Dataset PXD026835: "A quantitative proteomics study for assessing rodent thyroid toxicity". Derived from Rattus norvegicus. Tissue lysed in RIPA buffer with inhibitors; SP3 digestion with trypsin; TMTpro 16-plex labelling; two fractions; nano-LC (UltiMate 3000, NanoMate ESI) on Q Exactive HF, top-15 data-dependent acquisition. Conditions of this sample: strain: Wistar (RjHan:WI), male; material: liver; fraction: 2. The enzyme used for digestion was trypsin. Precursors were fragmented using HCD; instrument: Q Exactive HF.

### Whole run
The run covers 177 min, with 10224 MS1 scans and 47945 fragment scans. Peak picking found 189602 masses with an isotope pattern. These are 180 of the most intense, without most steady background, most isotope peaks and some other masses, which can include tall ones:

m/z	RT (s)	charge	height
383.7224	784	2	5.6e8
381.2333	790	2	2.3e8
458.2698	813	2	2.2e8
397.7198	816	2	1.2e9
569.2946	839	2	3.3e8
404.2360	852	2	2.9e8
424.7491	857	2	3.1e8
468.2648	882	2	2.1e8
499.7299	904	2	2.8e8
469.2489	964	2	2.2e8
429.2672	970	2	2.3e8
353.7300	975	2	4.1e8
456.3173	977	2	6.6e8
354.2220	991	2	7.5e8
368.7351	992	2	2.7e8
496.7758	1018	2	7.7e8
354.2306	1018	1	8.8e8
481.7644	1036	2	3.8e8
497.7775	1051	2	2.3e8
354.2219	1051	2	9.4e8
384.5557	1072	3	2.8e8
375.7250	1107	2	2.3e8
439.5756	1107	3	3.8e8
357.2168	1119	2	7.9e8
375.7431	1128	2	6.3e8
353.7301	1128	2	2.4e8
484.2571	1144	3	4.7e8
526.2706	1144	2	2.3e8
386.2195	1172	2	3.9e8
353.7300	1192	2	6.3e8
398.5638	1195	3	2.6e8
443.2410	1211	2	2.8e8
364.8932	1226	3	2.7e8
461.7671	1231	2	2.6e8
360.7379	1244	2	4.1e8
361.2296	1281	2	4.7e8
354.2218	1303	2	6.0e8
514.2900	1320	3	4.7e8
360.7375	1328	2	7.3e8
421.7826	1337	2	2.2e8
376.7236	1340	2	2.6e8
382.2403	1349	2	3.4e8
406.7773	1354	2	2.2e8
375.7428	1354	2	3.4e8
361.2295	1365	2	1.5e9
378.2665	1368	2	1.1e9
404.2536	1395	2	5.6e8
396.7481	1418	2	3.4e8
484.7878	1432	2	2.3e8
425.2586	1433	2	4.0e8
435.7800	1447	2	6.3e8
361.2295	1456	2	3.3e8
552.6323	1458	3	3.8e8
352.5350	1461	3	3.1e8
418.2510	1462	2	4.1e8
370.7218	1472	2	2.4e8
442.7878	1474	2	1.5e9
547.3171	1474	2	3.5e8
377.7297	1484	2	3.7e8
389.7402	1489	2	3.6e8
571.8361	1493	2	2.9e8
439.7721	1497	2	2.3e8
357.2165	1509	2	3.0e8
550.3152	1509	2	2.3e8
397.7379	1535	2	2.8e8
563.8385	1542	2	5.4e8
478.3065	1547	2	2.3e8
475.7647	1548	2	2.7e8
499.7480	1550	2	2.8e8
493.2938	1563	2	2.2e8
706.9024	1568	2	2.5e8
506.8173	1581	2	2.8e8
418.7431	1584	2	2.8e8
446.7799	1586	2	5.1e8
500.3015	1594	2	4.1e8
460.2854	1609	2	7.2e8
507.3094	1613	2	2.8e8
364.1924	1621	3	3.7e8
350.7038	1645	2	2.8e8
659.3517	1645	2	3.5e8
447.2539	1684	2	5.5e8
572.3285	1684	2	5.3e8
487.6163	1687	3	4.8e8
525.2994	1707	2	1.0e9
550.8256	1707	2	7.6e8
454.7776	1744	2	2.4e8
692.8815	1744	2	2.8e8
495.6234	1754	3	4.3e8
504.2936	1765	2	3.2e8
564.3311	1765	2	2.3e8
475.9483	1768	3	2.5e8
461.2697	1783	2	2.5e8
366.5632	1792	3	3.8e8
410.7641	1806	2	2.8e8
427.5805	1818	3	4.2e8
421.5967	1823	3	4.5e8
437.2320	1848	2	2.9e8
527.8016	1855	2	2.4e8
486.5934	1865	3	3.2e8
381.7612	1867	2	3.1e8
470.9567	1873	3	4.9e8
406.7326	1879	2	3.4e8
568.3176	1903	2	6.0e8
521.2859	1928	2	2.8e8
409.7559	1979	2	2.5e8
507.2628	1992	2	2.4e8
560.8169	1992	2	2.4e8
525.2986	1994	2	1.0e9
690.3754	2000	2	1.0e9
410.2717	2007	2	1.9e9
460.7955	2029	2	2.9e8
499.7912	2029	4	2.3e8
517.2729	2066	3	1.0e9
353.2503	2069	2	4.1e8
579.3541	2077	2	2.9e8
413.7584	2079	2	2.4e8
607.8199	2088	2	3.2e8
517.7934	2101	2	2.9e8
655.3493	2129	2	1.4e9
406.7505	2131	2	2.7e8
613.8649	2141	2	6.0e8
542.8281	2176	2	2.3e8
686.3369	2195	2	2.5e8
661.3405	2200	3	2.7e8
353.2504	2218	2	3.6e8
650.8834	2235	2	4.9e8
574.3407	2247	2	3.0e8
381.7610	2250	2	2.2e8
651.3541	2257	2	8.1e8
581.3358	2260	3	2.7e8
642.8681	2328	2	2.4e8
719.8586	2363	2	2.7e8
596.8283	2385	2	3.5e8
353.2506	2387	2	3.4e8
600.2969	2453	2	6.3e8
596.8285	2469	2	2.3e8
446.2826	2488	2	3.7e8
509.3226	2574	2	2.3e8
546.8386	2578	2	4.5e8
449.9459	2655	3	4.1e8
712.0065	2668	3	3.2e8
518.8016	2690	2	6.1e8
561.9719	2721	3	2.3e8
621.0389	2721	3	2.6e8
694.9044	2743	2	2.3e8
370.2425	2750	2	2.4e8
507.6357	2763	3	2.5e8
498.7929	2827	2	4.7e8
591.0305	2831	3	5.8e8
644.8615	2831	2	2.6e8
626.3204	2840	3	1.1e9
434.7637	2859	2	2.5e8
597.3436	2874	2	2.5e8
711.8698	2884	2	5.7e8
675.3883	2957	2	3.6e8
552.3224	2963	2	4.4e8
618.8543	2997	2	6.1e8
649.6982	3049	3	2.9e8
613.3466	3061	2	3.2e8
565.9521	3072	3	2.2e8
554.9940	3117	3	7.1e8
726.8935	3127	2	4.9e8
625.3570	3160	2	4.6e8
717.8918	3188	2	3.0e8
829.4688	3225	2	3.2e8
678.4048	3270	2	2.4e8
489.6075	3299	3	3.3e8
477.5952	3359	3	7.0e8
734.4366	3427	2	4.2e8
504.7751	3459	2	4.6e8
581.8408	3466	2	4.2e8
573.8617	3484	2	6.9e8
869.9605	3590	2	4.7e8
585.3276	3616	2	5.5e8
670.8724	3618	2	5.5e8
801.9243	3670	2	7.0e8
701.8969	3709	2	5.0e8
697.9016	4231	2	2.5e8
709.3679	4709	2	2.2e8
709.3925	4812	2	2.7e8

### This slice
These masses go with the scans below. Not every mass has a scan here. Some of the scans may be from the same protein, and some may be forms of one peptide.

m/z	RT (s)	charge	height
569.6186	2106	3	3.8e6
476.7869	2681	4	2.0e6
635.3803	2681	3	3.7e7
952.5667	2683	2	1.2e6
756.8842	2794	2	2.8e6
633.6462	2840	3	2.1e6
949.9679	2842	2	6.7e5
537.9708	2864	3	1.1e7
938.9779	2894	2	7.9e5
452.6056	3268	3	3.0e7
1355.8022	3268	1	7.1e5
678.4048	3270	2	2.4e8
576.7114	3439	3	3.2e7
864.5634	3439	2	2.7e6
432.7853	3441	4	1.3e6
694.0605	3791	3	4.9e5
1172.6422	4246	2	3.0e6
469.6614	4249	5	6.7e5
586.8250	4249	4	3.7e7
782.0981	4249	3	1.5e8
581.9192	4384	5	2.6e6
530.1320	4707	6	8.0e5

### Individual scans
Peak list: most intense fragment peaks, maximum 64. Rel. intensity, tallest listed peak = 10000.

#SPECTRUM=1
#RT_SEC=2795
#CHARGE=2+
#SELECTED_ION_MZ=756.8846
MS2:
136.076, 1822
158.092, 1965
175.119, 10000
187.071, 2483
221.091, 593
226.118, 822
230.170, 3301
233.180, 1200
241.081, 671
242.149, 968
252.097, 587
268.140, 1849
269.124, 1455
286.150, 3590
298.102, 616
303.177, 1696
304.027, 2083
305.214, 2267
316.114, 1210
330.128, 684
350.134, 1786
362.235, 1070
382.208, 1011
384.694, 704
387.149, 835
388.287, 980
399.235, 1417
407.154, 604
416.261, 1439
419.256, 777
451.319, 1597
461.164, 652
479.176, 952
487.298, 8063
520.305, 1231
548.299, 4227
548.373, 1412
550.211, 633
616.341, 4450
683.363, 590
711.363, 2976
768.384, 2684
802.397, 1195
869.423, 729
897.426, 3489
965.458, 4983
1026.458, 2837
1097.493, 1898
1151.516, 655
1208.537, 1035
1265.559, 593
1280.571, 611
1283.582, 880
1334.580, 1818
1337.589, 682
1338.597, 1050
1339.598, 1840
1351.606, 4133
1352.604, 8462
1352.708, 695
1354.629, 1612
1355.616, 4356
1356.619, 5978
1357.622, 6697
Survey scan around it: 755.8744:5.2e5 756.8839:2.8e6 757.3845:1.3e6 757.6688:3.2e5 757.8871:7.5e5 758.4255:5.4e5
Labelled peaks:
  175.119 y1
  487.298 y4
  965.458 y8
  616.341 y5
  548.299 b3
  286.150 y2-NH3
  897.426 b6
  711.363 b4
  768.384 b5
  187.071 int. GE
  305.214 whole tag
  158.092 y1-NH3
  136.076 Y immonium
  350.134 int. GEY
  303.177 y2
  416.261 y3
  399.235 y3-NH3
  520.305 a3
  316.114 int. GEE
  802.397 y7
  362.235 b1
  242.149 int. LQ
  479.176 int. EYGE
  387.149 int. GEEA
  419.256 b2
  330.128 int. EEA
  298.102 int. GEE-H2O
  407.154 int. GEYG
  221.091 int. YG
  683.363 a4
Sequence: (tmtpro)-GGEYGEEALQR, probability 99%

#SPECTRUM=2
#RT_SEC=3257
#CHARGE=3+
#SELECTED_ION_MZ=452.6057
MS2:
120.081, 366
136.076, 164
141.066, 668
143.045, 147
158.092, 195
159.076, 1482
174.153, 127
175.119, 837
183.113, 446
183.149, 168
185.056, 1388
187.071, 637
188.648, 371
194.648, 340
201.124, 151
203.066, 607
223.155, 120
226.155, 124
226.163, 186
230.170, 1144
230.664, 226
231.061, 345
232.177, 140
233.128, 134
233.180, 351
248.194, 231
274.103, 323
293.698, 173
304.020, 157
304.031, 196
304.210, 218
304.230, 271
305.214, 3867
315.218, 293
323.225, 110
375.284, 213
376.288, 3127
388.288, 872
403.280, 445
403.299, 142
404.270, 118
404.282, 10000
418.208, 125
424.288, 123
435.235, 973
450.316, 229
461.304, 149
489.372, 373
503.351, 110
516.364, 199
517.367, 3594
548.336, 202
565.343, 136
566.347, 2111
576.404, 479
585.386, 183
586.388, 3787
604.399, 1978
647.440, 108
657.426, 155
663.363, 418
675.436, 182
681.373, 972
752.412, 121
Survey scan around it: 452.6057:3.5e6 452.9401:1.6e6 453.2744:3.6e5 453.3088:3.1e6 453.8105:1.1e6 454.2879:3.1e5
Labelled peaks:
  404.282 b1
  305.214 whole tag
  586.388 b3-H2O
  517.367 b2
  376.288 a1
  566.347 y2
  604.399 b3
  159.076 int. SA
  681.373 y3
  141.066 int. SA-H2O
  187.071 int. AD
  203.066 int. DD-CO
  576.404 a3
  183.113 int. LS-H2O
  663.363 y3-H2O
  489.372 a2
  231.061 int. DD
  274.103 int. SAD
  548.336 y2-H2O
  226.163 y1(2+)
  675.436 b4
  657.426 b4-H2O
  201.124 int. LS
  752.412 y4
  647.440 a4
Sequence: (tmtpro)-VLSADDK(tmtpro), probability 99%

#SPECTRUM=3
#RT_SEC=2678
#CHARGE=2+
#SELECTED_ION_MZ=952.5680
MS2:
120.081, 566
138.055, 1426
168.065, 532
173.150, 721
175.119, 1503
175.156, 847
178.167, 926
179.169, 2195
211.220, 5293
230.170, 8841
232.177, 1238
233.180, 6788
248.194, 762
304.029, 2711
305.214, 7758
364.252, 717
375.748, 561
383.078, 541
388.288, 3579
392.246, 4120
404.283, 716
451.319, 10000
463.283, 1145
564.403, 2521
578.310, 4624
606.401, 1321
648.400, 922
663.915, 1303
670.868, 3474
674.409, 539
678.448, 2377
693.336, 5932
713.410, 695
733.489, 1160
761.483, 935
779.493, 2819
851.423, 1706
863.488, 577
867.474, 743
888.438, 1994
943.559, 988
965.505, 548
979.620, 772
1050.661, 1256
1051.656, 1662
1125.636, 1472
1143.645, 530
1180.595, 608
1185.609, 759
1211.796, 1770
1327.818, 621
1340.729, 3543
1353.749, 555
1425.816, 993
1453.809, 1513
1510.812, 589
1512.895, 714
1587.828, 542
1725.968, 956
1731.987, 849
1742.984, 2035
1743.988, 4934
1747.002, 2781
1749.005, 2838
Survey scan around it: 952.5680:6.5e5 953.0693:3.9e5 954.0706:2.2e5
Labelled peaks:
  451.319 y1
  305.214 whole tag
  693.336 b4
  578.310 b3
  392.246 b1
  1340.729 b7
  670.868 b7(2+)
  779.493 y4
  564.403 y2
  678.448 y3
  1211.796 y5
  1453.809 b8
  1125.636 b5
  606.401 y5(2+)
  663.915 y6(2+)
  463.283 b2
  1425.816 a8
  943.559 parent-H2O(2+)
  761.483 y4-H2O
  648.400 int. K(tmtpro)TN
  364.252 a1
  1512.895 y8
Sequence: (tmtpro)-SADDK(tmtpro)TNIK(tmtpro), probability 99%

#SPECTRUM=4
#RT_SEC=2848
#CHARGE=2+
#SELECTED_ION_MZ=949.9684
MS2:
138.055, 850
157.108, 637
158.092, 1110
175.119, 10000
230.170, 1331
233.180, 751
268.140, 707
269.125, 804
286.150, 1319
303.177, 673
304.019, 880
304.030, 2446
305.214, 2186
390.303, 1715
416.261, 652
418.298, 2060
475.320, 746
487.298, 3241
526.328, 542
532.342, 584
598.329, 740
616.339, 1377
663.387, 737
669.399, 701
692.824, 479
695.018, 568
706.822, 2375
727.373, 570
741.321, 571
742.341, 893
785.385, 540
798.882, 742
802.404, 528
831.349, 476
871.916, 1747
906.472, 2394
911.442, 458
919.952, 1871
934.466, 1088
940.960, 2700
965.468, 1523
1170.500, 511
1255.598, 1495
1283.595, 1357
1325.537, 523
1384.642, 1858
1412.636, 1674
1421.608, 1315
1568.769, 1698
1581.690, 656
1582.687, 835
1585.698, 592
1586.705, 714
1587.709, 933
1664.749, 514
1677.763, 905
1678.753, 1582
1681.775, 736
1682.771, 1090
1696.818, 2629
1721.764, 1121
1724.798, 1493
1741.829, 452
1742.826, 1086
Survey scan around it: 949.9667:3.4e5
Relative to scan 1, this peptide measures about 386.17 Da heavier. Shared peaks include scan 1's y1, y2, y3, y4, y5, y7 and y8. Shifted by that mass: scan 1's b3 to 934.466 (b7 here), b6 to 1283.595 (b10 here).
Labelled peaks:
  175.119 y1
  487.298 y4
  940.960 parent-H2O(2+)
  906.472 a7
  706.822 b11(2+)
  305.214 whole tag
  418.298 b1
  1384.642 a11
  390.303 a1
  1412.636 b11
  965.468 y8
  1255.598 a10
  616.339 y5
  1283.595 b10
  286.150 y2-NH3
  158.092 y1-NH3
  934.466 b7
  742.341 b12(2+)
  475.320 b2
  798.882 b13(2+)
  598.329 y5-H2O
  669.399 b4
  303.177 y2
  416.261 y3
  157.108 y1-H2O
  532.342 b3
  741.321 y14(2+)
  727.373 y6-H2O
  785.385 y7-NH3
  802.404 y7
Sequence: (tmtpro)-IGGHGGEYGEEALQR with a sodium ion in place of a proton (+21.982 Da); the site is not settled, probability 90%

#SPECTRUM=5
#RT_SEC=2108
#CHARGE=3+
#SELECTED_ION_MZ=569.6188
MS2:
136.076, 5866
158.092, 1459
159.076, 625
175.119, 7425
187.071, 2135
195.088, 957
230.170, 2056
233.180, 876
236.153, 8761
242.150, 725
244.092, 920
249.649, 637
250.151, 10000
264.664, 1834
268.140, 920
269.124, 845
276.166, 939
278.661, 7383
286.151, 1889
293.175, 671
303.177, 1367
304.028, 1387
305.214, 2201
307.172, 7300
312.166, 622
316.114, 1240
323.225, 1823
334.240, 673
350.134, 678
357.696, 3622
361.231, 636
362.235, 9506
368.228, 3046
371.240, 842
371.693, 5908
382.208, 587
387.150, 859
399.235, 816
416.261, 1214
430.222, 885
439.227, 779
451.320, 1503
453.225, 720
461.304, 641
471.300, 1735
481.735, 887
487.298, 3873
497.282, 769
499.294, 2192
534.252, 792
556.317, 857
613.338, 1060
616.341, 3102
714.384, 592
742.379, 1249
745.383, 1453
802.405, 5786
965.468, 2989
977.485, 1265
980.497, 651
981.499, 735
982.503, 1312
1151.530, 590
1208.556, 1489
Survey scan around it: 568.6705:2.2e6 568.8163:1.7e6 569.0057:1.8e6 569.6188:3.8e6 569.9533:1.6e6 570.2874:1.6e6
Against scan 1, the neutral mass is about 194.08 Da heavier. Recurring here: scan 1's b1, y1, y2, y3, y4, y5, y7 and y8. Moved by the same mass: scan 1's b2 to 613.338 (b4 here), b3 to 742.379 (b5 here).
Labelled peaks:
  250.151 b2(2+)
  362.235 b1
  175.119 y1
  278.661 b3(2+)
  307.172 b4(2+)
  371.693 b5(2+)
  136.076 Y immonium
  802.405 y7
  487.298 y4
  616.341 y5
  965.468 y8
  305.214 whole tag
  499.294 b2
  187.071 int. GE
  286.151 y2-NH3
  471.300 a2
  1208.556 y11
  158.092 y1-NH3
  745.383 y6
  303.177 y2
  742.379 b5
  316.114 int. GEE
  416.261 y3
  613.338 b4
  195.088 int. HG
  244.092 int. GGE
  481.735 b7(2+)
  387.150 int. GEEA
  556.317 b3
  399.235 y3-NH3
  242.150 int. LQ
  453.225 b6(2+)
  350.134 int. GEY
  334.240 a1
  159.076 int. GE-CO
  714.384 a5
  1151.530 y10
Sequence: (tmtpro)-GHGGEYGEEALQR, probability 99%

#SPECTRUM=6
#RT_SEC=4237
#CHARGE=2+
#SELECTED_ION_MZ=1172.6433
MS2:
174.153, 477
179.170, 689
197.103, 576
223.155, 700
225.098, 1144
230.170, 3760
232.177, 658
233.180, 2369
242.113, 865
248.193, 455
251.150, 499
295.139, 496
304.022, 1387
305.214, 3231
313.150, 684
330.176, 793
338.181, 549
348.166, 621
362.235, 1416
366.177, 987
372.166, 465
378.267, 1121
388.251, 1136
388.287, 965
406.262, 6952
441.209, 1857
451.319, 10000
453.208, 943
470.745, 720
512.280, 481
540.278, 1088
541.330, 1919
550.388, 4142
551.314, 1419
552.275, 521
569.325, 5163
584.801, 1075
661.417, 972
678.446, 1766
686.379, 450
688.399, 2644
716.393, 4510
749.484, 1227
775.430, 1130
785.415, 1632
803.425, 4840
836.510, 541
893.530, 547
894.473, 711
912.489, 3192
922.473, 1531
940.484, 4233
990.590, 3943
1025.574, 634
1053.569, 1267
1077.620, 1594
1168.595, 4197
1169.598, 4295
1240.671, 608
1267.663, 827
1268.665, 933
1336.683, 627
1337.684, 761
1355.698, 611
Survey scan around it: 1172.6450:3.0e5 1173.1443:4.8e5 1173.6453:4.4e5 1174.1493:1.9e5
Labelled peaks:
  451.319 y1
  406.262 b1
  569.325 b2
  803.425 b4
  716.393 b3
  1169.598 b7+i
  940.484 b5
  1168.595 b7
  550.388 y2
  990.590 y7
  305.214 whole tag
  912.489 a5
  688.399 a3
  541.330 a2
  441.209 int. PGSAQ
  678.446 y3
  785.415 b4-H2O
  1077.620 y8
  922.473 b5-H2O
  551.314 b2-H2O
  1053.569 b6
  749.484 y4
  225.098 int. SH
  775.430 a4
  378.267 a1
  540.278 int. PGSAQV
  366.177 int. HID
  661.417 y3-NH3
  453.208 int. SHID
  1268.665 b8+i
  242.113 int. SPG
  1267.663 b8
  1337.684 b9-H2O+i
  223.155 int. HI-CO
  313.150 int. PGSA
  1025.574 a6
  1336.683 b9-H2O
  197.103 int. SH-CO
  338.181 int. SHI
  893.530 y6
  836.510 y5
  251.150 int. HI
  372.166 int. FSH
Sequence: (tmtpro)-TYFSHIDVSPGSAQVK(tmtpro), probability 99%

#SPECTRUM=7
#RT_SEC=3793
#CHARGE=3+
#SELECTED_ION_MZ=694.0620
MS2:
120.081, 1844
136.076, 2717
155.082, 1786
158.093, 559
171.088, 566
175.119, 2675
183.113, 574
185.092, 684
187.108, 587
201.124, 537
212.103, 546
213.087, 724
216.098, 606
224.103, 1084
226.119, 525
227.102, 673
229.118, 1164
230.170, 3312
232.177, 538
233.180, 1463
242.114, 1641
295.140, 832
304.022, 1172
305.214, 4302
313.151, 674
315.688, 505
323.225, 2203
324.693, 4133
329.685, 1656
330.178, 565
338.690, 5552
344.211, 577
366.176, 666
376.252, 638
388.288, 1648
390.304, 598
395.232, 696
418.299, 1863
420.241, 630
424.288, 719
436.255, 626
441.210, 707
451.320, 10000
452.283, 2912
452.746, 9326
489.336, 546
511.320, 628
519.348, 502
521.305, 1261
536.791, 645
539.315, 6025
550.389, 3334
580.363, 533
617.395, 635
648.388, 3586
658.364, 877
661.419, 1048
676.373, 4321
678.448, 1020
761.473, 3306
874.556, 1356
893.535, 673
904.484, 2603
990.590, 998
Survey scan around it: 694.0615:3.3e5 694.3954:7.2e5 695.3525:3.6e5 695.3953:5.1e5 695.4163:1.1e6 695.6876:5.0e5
Relative to scan 6, the neutral mass is about 264.11 Da lighter. Shared peaks include that scan's y1, y2, y3, y6 and y7. Shifted by that mass: scan 6's b3 to 452.283 (b1 here), b4 to 539.315 (b2 here), b5 to 676.373 (b3 here), b7 to 904.484 (b5 here).
Labelled peaks:
  451.320 y1
  452.746 b5(2+)
  539.315 b2
  338.690 b3(2+)
  676.373 b3
  305.214 whole tag
  550.389 y2
  452.283 b1
  904.484 b5
  120.081 F immonium
  155.082 int. PG
  329.685 b3-H2O(2+)
  242.114 int. SPG
  521.305 b2-H2O
  229.118 int. ID
  224.103 int. SPG-H2O
  661.419 y3-NH3
  678.448 y3
  990.590 y7
  658.364 b3-H2O
  424.288 a1
  441.210 int. PGSAQ
  395.232 b4(2+)
  185.092 int. SP
  313.151 int. PGSA
  893.535 y6
  366.176 int. HID
  536.791 b7-H2O(2+)
  511.320 a2
  216.098 int. GSA
  187.108 int. VS
  201.124 int. ID-CO
Sequence: (tmtpro)-FSHIDVSPGSAQVK(tmtpro), probability 99%

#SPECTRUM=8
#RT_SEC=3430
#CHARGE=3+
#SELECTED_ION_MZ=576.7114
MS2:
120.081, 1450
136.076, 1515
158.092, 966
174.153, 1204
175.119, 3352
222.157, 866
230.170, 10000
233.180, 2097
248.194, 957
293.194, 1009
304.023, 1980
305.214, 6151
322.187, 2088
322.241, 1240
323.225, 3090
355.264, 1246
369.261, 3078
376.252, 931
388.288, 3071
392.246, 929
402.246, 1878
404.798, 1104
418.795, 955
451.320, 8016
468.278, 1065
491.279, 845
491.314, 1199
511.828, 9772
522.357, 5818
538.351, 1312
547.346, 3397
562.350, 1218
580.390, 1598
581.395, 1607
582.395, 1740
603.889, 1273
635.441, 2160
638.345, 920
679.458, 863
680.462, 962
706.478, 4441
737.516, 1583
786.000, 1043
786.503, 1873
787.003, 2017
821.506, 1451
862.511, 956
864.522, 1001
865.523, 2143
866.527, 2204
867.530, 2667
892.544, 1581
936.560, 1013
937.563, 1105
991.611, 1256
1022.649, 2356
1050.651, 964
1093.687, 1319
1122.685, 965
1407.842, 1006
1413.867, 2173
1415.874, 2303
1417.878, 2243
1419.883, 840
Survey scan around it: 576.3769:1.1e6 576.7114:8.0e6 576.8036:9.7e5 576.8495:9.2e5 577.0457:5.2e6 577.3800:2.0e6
Labelled peaks:
  511.828 b4(2+)
  451.320 y1
  305.214 whole tag
  522.357 y2
  706.478 y4
  547.346 b5(2+)
  369.261 b1(2+)
  1022.649 b4
  635.441 y3
  737.516 b1
  892.544 y6
  821.506 y5
  1093.687 b5
  603.889 b6(2+)
  991.611 y7
  418.795 b2(2+)
Sequence: (tmtpro)-K(tmtpro)VADALAK(tmtpro), probability 99%

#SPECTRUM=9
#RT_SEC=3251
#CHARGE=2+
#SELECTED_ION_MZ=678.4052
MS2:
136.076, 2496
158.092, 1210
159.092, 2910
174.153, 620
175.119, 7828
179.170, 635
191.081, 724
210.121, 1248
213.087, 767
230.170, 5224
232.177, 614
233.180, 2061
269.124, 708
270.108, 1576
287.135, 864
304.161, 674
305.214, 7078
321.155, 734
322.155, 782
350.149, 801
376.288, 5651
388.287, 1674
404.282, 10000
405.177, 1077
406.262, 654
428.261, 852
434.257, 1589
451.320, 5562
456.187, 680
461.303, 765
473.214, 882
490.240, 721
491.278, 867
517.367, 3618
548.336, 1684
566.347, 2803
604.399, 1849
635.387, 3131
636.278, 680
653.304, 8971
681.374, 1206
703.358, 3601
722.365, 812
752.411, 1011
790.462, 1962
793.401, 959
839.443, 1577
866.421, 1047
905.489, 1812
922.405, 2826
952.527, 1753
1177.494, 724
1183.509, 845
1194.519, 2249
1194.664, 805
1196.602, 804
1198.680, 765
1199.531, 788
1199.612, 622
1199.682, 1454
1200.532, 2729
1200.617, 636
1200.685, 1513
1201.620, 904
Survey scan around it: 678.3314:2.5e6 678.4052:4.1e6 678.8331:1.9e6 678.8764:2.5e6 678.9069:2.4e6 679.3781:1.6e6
Same neutral mass as scan 2, in a different charge state and at about the same time. Recurring here: that scan's b1, b2, b3, y2, y3 and y4.
Labelled peaks:
  404.282 b1
  305.214 whole tag
  376.288 a1
  451.320 y1
  517.367 b2
  566.347 y2
  790.462 b5
  604.399 b3
  905.489 b6
  952.527 y6
  548.336 y2-H2O
  839.443 y5
  681.374 y3
  752.411 y4
Sequence: (tmtpro)-VLSADDK(tmtpro), probability 99%

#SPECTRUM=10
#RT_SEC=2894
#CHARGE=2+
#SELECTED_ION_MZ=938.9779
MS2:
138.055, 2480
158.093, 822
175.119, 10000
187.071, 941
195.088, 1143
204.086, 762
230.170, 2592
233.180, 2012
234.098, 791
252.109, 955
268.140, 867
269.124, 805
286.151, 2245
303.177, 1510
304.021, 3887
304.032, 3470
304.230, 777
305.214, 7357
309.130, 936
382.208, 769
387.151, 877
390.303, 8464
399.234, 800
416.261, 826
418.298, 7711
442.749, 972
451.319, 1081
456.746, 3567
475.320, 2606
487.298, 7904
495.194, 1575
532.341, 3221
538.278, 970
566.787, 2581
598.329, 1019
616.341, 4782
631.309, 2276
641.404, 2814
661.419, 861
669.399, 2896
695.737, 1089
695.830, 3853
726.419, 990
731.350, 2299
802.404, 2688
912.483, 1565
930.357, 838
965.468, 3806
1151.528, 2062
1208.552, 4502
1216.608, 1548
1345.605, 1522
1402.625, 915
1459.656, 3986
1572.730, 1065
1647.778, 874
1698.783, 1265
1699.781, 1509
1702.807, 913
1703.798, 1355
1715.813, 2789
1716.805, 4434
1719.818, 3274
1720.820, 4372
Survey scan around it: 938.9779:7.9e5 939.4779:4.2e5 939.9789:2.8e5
Compared with scan 4, this peptide measures about 21.98 Da lighter. The peaks in common include that scan's b4, y1, y2, y3, y4, y5, y7 and y8. Moved by the same mass, divided by the ion's charge: scan 4's b7 to 912.483, b11(2+) to 695.830, b12(2+) to 731.350.
Labelled peaks:
  175.119 y1
  390.303 a1
  487.298 y4
  418.298 b1
  305.214 whole tag
  616.341 y5
  1208.552 y11
  1459.656 y14
  695.830 b11(2+)
  965.468 y8
  456.746 b7(2+)
  532.341 b3
  669.399 b4
  641.404 a4
  802.404 y7
  475.320 b2
  566.787 b9(2+)
  731.350 b12(2+)
  631.309 b10(2+)
  286.151 y2-NH3
  1151.528 y10
  912.483 b7
  1345.605 y12
  303.177 y2
  195.088 int. GH
  598.329 y5-H2O
  726.419 b5
  538.278 b8(2+)
  252.109 int. GGH
  187.071 int. GE
  309.130 int. GGHG
  1402.625 y13
  387.151 int. GEEA
  416.261 y3
  158.093 y1-NH3
  399.234 y3-NH3
Sequence: (tmtpro)-IGGHGGEYGEEALQR, probability 99%

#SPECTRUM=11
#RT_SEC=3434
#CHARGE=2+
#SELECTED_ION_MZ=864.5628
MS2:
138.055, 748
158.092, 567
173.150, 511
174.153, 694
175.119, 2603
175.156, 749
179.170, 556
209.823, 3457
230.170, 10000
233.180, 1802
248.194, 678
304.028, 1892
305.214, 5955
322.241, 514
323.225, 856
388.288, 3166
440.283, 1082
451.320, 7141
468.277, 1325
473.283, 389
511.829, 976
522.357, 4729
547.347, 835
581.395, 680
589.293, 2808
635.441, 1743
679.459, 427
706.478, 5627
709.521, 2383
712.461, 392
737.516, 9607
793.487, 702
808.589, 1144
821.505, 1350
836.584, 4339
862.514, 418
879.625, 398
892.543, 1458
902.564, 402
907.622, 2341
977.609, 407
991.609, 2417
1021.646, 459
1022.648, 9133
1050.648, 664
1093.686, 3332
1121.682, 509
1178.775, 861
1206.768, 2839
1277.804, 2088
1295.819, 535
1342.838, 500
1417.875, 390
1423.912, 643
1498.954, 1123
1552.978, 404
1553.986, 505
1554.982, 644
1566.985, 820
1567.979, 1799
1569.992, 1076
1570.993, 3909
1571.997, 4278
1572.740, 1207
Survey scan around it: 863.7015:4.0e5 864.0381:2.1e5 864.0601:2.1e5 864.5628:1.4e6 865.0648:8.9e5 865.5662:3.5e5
Same neutral mass as scan 8, in a different charge state and at about the same time. The peaks in common include scan 8's b5(2+), y1, y2, y3, y4, y5, y6 and y7.
Labelled peaks:
  737.516 b1
  1022.648 b4
  451.320 y1
  305.214 whole tag
  706.478 y4
  522.357 y2
  836.584 b2
  1093.686 b5
  1206.768 b6
  991.609 y7
  709.521 a1
  907.622 b3
  1277.804 b7
  635.441 y3
  892.543 y6
  821.505 y5
  808.589 a2
  511.829 b4(2+)
  1178.775 a6
  547.347 b5(2+)
  879.625 a3
Sequence: (tmtpro)-K(tmtpro)VADALAK(tmtpro), probability 99%

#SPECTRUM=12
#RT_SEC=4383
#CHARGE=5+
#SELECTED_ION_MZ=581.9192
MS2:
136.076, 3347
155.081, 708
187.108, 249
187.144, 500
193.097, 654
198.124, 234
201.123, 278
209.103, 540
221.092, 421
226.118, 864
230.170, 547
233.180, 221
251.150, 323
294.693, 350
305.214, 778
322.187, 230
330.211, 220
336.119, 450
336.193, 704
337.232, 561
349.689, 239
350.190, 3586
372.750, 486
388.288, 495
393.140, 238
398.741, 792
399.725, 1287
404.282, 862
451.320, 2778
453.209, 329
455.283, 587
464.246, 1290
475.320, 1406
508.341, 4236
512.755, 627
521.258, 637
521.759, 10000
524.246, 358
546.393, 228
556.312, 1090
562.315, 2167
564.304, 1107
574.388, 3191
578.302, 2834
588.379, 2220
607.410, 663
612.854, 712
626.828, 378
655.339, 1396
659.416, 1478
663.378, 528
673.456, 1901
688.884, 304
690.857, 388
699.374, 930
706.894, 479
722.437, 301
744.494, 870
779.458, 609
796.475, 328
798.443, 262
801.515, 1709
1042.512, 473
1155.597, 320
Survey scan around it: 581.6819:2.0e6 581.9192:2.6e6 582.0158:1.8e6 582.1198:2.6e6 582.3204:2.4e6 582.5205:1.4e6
Labelled peaks:
  521.759 b7(2+)
  350.190 b4(2+)
  578.302 b8(2+)
  451.320 y1
  588.379 y2
  562.315 b3
  659.416 y3
  655.339 b10(2+)
  464.246 b6(2+)
  399.725 b5(2+)
  556.312 y7(2+)
  699.374 b4
  226.118 int. PGA
  398.741 y4(2+)
  305.214 whole tag
  612.854 y8(2+)
  155.081 int. PG
  512.755 b7-H2O(2+)
  455.283 y5(2+)
  209.103 int. HA
  663.378 y9(2+)
  706.894 y10(2+)
  1042.512 b7
  690.857 b11(2+)
  626.828 b9(2+)
  294.693 y2(2+)
  453.209 int. SDLH
  796.475 y4
  251.150 int. LH
  1155.597 b8
  201.123 int. LS
  798.443 b5
  322.187 int. LHA
  330.211 y3(2+)
Sequence: (tmtpro)-AADHVEDLPGALSTLSDLHAHK(tmtpro), probability 99%

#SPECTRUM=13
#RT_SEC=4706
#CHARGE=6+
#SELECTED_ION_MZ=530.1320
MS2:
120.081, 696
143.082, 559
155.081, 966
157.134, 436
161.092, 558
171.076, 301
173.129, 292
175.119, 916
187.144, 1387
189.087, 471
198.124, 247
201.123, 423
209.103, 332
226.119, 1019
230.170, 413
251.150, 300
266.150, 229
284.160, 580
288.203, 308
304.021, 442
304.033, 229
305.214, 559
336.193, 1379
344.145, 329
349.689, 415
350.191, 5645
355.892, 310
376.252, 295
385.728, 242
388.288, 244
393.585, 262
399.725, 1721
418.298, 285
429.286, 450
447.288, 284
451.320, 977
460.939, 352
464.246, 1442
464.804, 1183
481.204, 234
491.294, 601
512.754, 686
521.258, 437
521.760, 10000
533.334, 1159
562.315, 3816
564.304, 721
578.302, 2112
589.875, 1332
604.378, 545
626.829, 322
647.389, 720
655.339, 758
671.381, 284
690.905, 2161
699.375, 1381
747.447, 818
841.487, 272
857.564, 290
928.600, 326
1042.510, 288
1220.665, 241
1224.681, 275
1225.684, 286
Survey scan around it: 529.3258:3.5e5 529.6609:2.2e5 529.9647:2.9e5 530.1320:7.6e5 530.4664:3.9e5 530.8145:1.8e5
Labelled peaks:
  521.760 b7(2+)
  350.191 b4(2+)
  562.315 b3
  690.905 y9(2+)
  578.302 b8(2+)
  399.725 b5(2+)
  464.246 b6(2+)
  699.375 b4
  589.875 y7(2+)
  464.804 y5(2+)
  533.334 y6(2+)
  226.119 int. PGA
  155.081 int. PG
  175.119 y1
  747.447 y10(2+)
  655.339 b10(2+)
  647.389 y8(2+)
  512.754 b7-H2O(2+)
  305.214 whole tag
  161.092 int. ST-CO
  189.087 int. ST
  429.286 y4(2+)
  201.123 int. LS
  460.939 y9(3+)
  209.103 int. HA
  344.145 int. VED
  928.600 y5
  626.829 b9(2+)
  355.892 y6(3+)
  288.203 y2
  171.076 int. ST-H2O
  251.150 int. LH
  376.252 b1
  173.129 int. LS-CO
  857.564 y4
  1042.510 b7
  447.288 b2
  671.381 a4
  841.487 y12(2+)
  393.585 y7(3+)
  481.204 int. DHVE
Sequence: (tmtpro)-AADHVEDLPGALSTLSDLHAHK(tmtpro)LR with an M+1 precursor, probability 99%

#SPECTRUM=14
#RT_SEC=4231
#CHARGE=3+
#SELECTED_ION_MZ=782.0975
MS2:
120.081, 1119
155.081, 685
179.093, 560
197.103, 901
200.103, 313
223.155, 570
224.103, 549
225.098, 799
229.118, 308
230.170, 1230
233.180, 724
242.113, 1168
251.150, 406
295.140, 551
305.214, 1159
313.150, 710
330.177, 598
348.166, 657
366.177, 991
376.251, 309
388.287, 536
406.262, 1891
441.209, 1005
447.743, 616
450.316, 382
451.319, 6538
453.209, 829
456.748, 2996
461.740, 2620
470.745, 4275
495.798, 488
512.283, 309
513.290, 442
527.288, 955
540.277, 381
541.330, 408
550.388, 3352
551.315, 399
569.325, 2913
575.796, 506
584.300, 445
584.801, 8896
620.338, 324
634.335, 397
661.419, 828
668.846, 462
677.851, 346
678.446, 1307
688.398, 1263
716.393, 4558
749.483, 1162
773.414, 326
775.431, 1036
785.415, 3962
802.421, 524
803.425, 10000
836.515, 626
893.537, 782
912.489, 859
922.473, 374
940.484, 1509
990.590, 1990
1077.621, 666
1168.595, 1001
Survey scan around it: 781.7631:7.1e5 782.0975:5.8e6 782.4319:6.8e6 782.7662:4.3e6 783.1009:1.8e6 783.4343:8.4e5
Same neutral mass as scan 6, at another charge and at about the same time. Shared peaks include that scan's y1, y2, y3, y4, y5, y6, y7 and y8.
Labelled peaks:
  803.425 b4
  584.801 b7(2+)
  451.319 y1
  716.393 b3
  470.745 b5(2+)
  785.415 b4-H2O
  550.388 y2
  569.325 b2
  461.740 b5-H2O(2+)
  990.590 y7
  406.262 b1
  940.484 b5
  678.446 y3
  688.398 a3
  242.113 int. SPG
  749.483 y4
  305.214 whole tag
  120.081 F immonium
  775.431 a4
  441.209 int. PGSAQ
  1168.595 b7
  366.177 int. HID
  527.288 b6(2+)
  197.103 int. SH-CO
  912.489 a5
  453.209 int. SHID
  661.419 y3-NH3
  225.098 int. SH
  893.537 y6
  313.150 int. PGSA
  155.081 int. PG
  1077.621 y8
  836.515 y5
  223.155 int. HI-CO
  224.103 int. SPG-H2O
  575.796 b7-H2O(2+)
  495.798 y7(2+)
  668.846 b9-H2O(2+)
  541.330 a2
  251.150 int. HI
  551.315 b2-H2O
  634.335 b8(2+)
  540.277 int. PGSAQV
  922.473 b5-H2O
  677.851 b9(2+)
  200.103 int. AQ
  229.118 int. ID
Sequence: (tmtpro)-TYFSHIDVSPGSAQVK(tmtpro), probability 99%

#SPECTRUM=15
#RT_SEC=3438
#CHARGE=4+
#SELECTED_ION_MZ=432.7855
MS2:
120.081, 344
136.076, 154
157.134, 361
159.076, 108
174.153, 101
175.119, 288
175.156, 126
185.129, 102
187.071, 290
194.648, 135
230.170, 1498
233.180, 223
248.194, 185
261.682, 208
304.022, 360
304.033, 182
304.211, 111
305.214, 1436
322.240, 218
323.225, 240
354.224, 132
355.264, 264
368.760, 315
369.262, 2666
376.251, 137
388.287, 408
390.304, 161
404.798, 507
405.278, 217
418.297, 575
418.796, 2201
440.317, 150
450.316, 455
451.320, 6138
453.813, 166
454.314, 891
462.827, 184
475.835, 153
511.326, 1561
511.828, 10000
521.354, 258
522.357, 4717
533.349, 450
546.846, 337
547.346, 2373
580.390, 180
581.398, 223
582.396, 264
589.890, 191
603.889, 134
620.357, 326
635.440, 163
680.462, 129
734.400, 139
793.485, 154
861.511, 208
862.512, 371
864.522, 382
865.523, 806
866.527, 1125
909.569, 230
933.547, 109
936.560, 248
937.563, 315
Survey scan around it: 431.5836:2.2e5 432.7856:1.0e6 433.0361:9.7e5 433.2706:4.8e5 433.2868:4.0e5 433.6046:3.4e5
Same neutral mass as scan 8, at another charge and at about the same time. Recurring here: that scan's b1(2+), b2(2+), b4(2+), b5(2+), b6(2+), y1, y2 and y3.
Labelled peaks:
  511.828 b4(2+)
  451.320 y1
  522.357 y2
  369.262 b1(2+)
  547.346 b5(2+)
  418.796 b2(2+)
  305.214 whole tag
  454.314 b3(2+)
  157.134 int. AL-CO
  187.071 int. AD
  261.682 y2(2+)
  635.440 y3
  603.889 b6(2+)
  159.076 int. AD-CO
  185.129 int. AL
Sequence: (tmtpro)-K(tmtpro)VADALAK(tmtpro), probability 99%

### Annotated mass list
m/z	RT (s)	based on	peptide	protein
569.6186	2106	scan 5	(tmtpro)-GHGGEYGEEALQR	Hba1 (or a close relative)
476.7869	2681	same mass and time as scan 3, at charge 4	(tmtpro)-SADDK(tmtpro)TNIK(tmtpro)	Hba1 (or a close relative)
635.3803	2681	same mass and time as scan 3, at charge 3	(tmtpro)-SADDK(tmtpro)TNIK(tmtpro)	Hba1 (or a close relative)
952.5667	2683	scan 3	(tmtpro)-SADDK(tmtpro)TNIK(tmtpro)	Hba1 (or a close relative)
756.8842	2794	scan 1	(tmtpro)-GGEYGEEALQR	Hba1 (or a close relative)
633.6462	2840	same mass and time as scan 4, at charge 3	(tmtpro)-IGGHGGEYGEEALQR + a sodium ion in place of a proton (+21.982 Da) (site open)	Hba1 (or a close relative)
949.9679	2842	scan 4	(tmtpro)-IGGHGGEYGEEALQR and a sodium ion in place of a proton (+21.982 Da), position not fixed by the fragments	Hba1 (or a close relative)
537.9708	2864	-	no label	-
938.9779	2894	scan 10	(tmtpro)-IGGHGGEYGEEALQR	Hba1 (or a close relative)
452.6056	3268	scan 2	(tmtpro)-VLSADDK(tmtpro)	Hba1 (or a close relative)
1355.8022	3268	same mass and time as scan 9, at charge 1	(tmtpro)-VLSADDK(tmtpro)	Hba1 (or a close relative)
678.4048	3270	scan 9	(tmtpro)-VLSADDK(tmtpro)	Hba1 (or a close relative)
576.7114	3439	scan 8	(tmtpro)-K(tmtpro)VADALAK(tmtpro)	Hba1 (or a close relative)
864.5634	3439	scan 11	(tmtpro)-K(tmtpro)VADALAK(tmtpro)	Hba1 (or a close relative)
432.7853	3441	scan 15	(tmtpro)-K(tmtpro)VADALAK(tmtpro)	Hba1 (or a close relative)
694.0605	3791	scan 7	(tmtpro)-FSHIDVSPGSAQVK(tmtpro)	Hba1 (or a close relative)
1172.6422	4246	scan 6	(tmtpro)-TYFSHIDVSPGSAQVK(tmtpro)	Hba1 (or a close relative)
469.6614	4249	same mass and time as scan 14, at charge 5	(tmtpro)-TYFSHIDVSPGSAQVK(tmtpro)	Hba1 (or a close relative)
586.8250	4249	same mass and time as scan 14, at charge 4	(tmtpro)-TYFSHIDVSPGSAQVK(tmtpro)	Hba1 (or a close relative)
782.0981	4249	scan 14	(tmtpro)-TYFSHIDVSPGSAQVK(tmtpro)	Hba1 (or a close relative)
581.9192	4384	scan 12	(tmtpro)-AADHVEDLPGALSTLSDLHAHK(tmtpro)	Hba1 (or a close relative)
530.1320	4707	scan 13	(tmtpro)-AADHVEDLPGALSTLSDLHAHK(tmtpro)LR with an M+1 precursor	Hba1 (or a close relative)

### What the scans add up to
- Scans 1, 2, 3, 4, 5, 6, 7, 8, 9, 10, 11, 12, 13, 14 and 15: 10 peptides of Hemoglobin subunit alpha-1/2 (Hba1, P01946). These scans cover residues 2-12, 18-32, 42-57 and 62-93 of its 142 residues.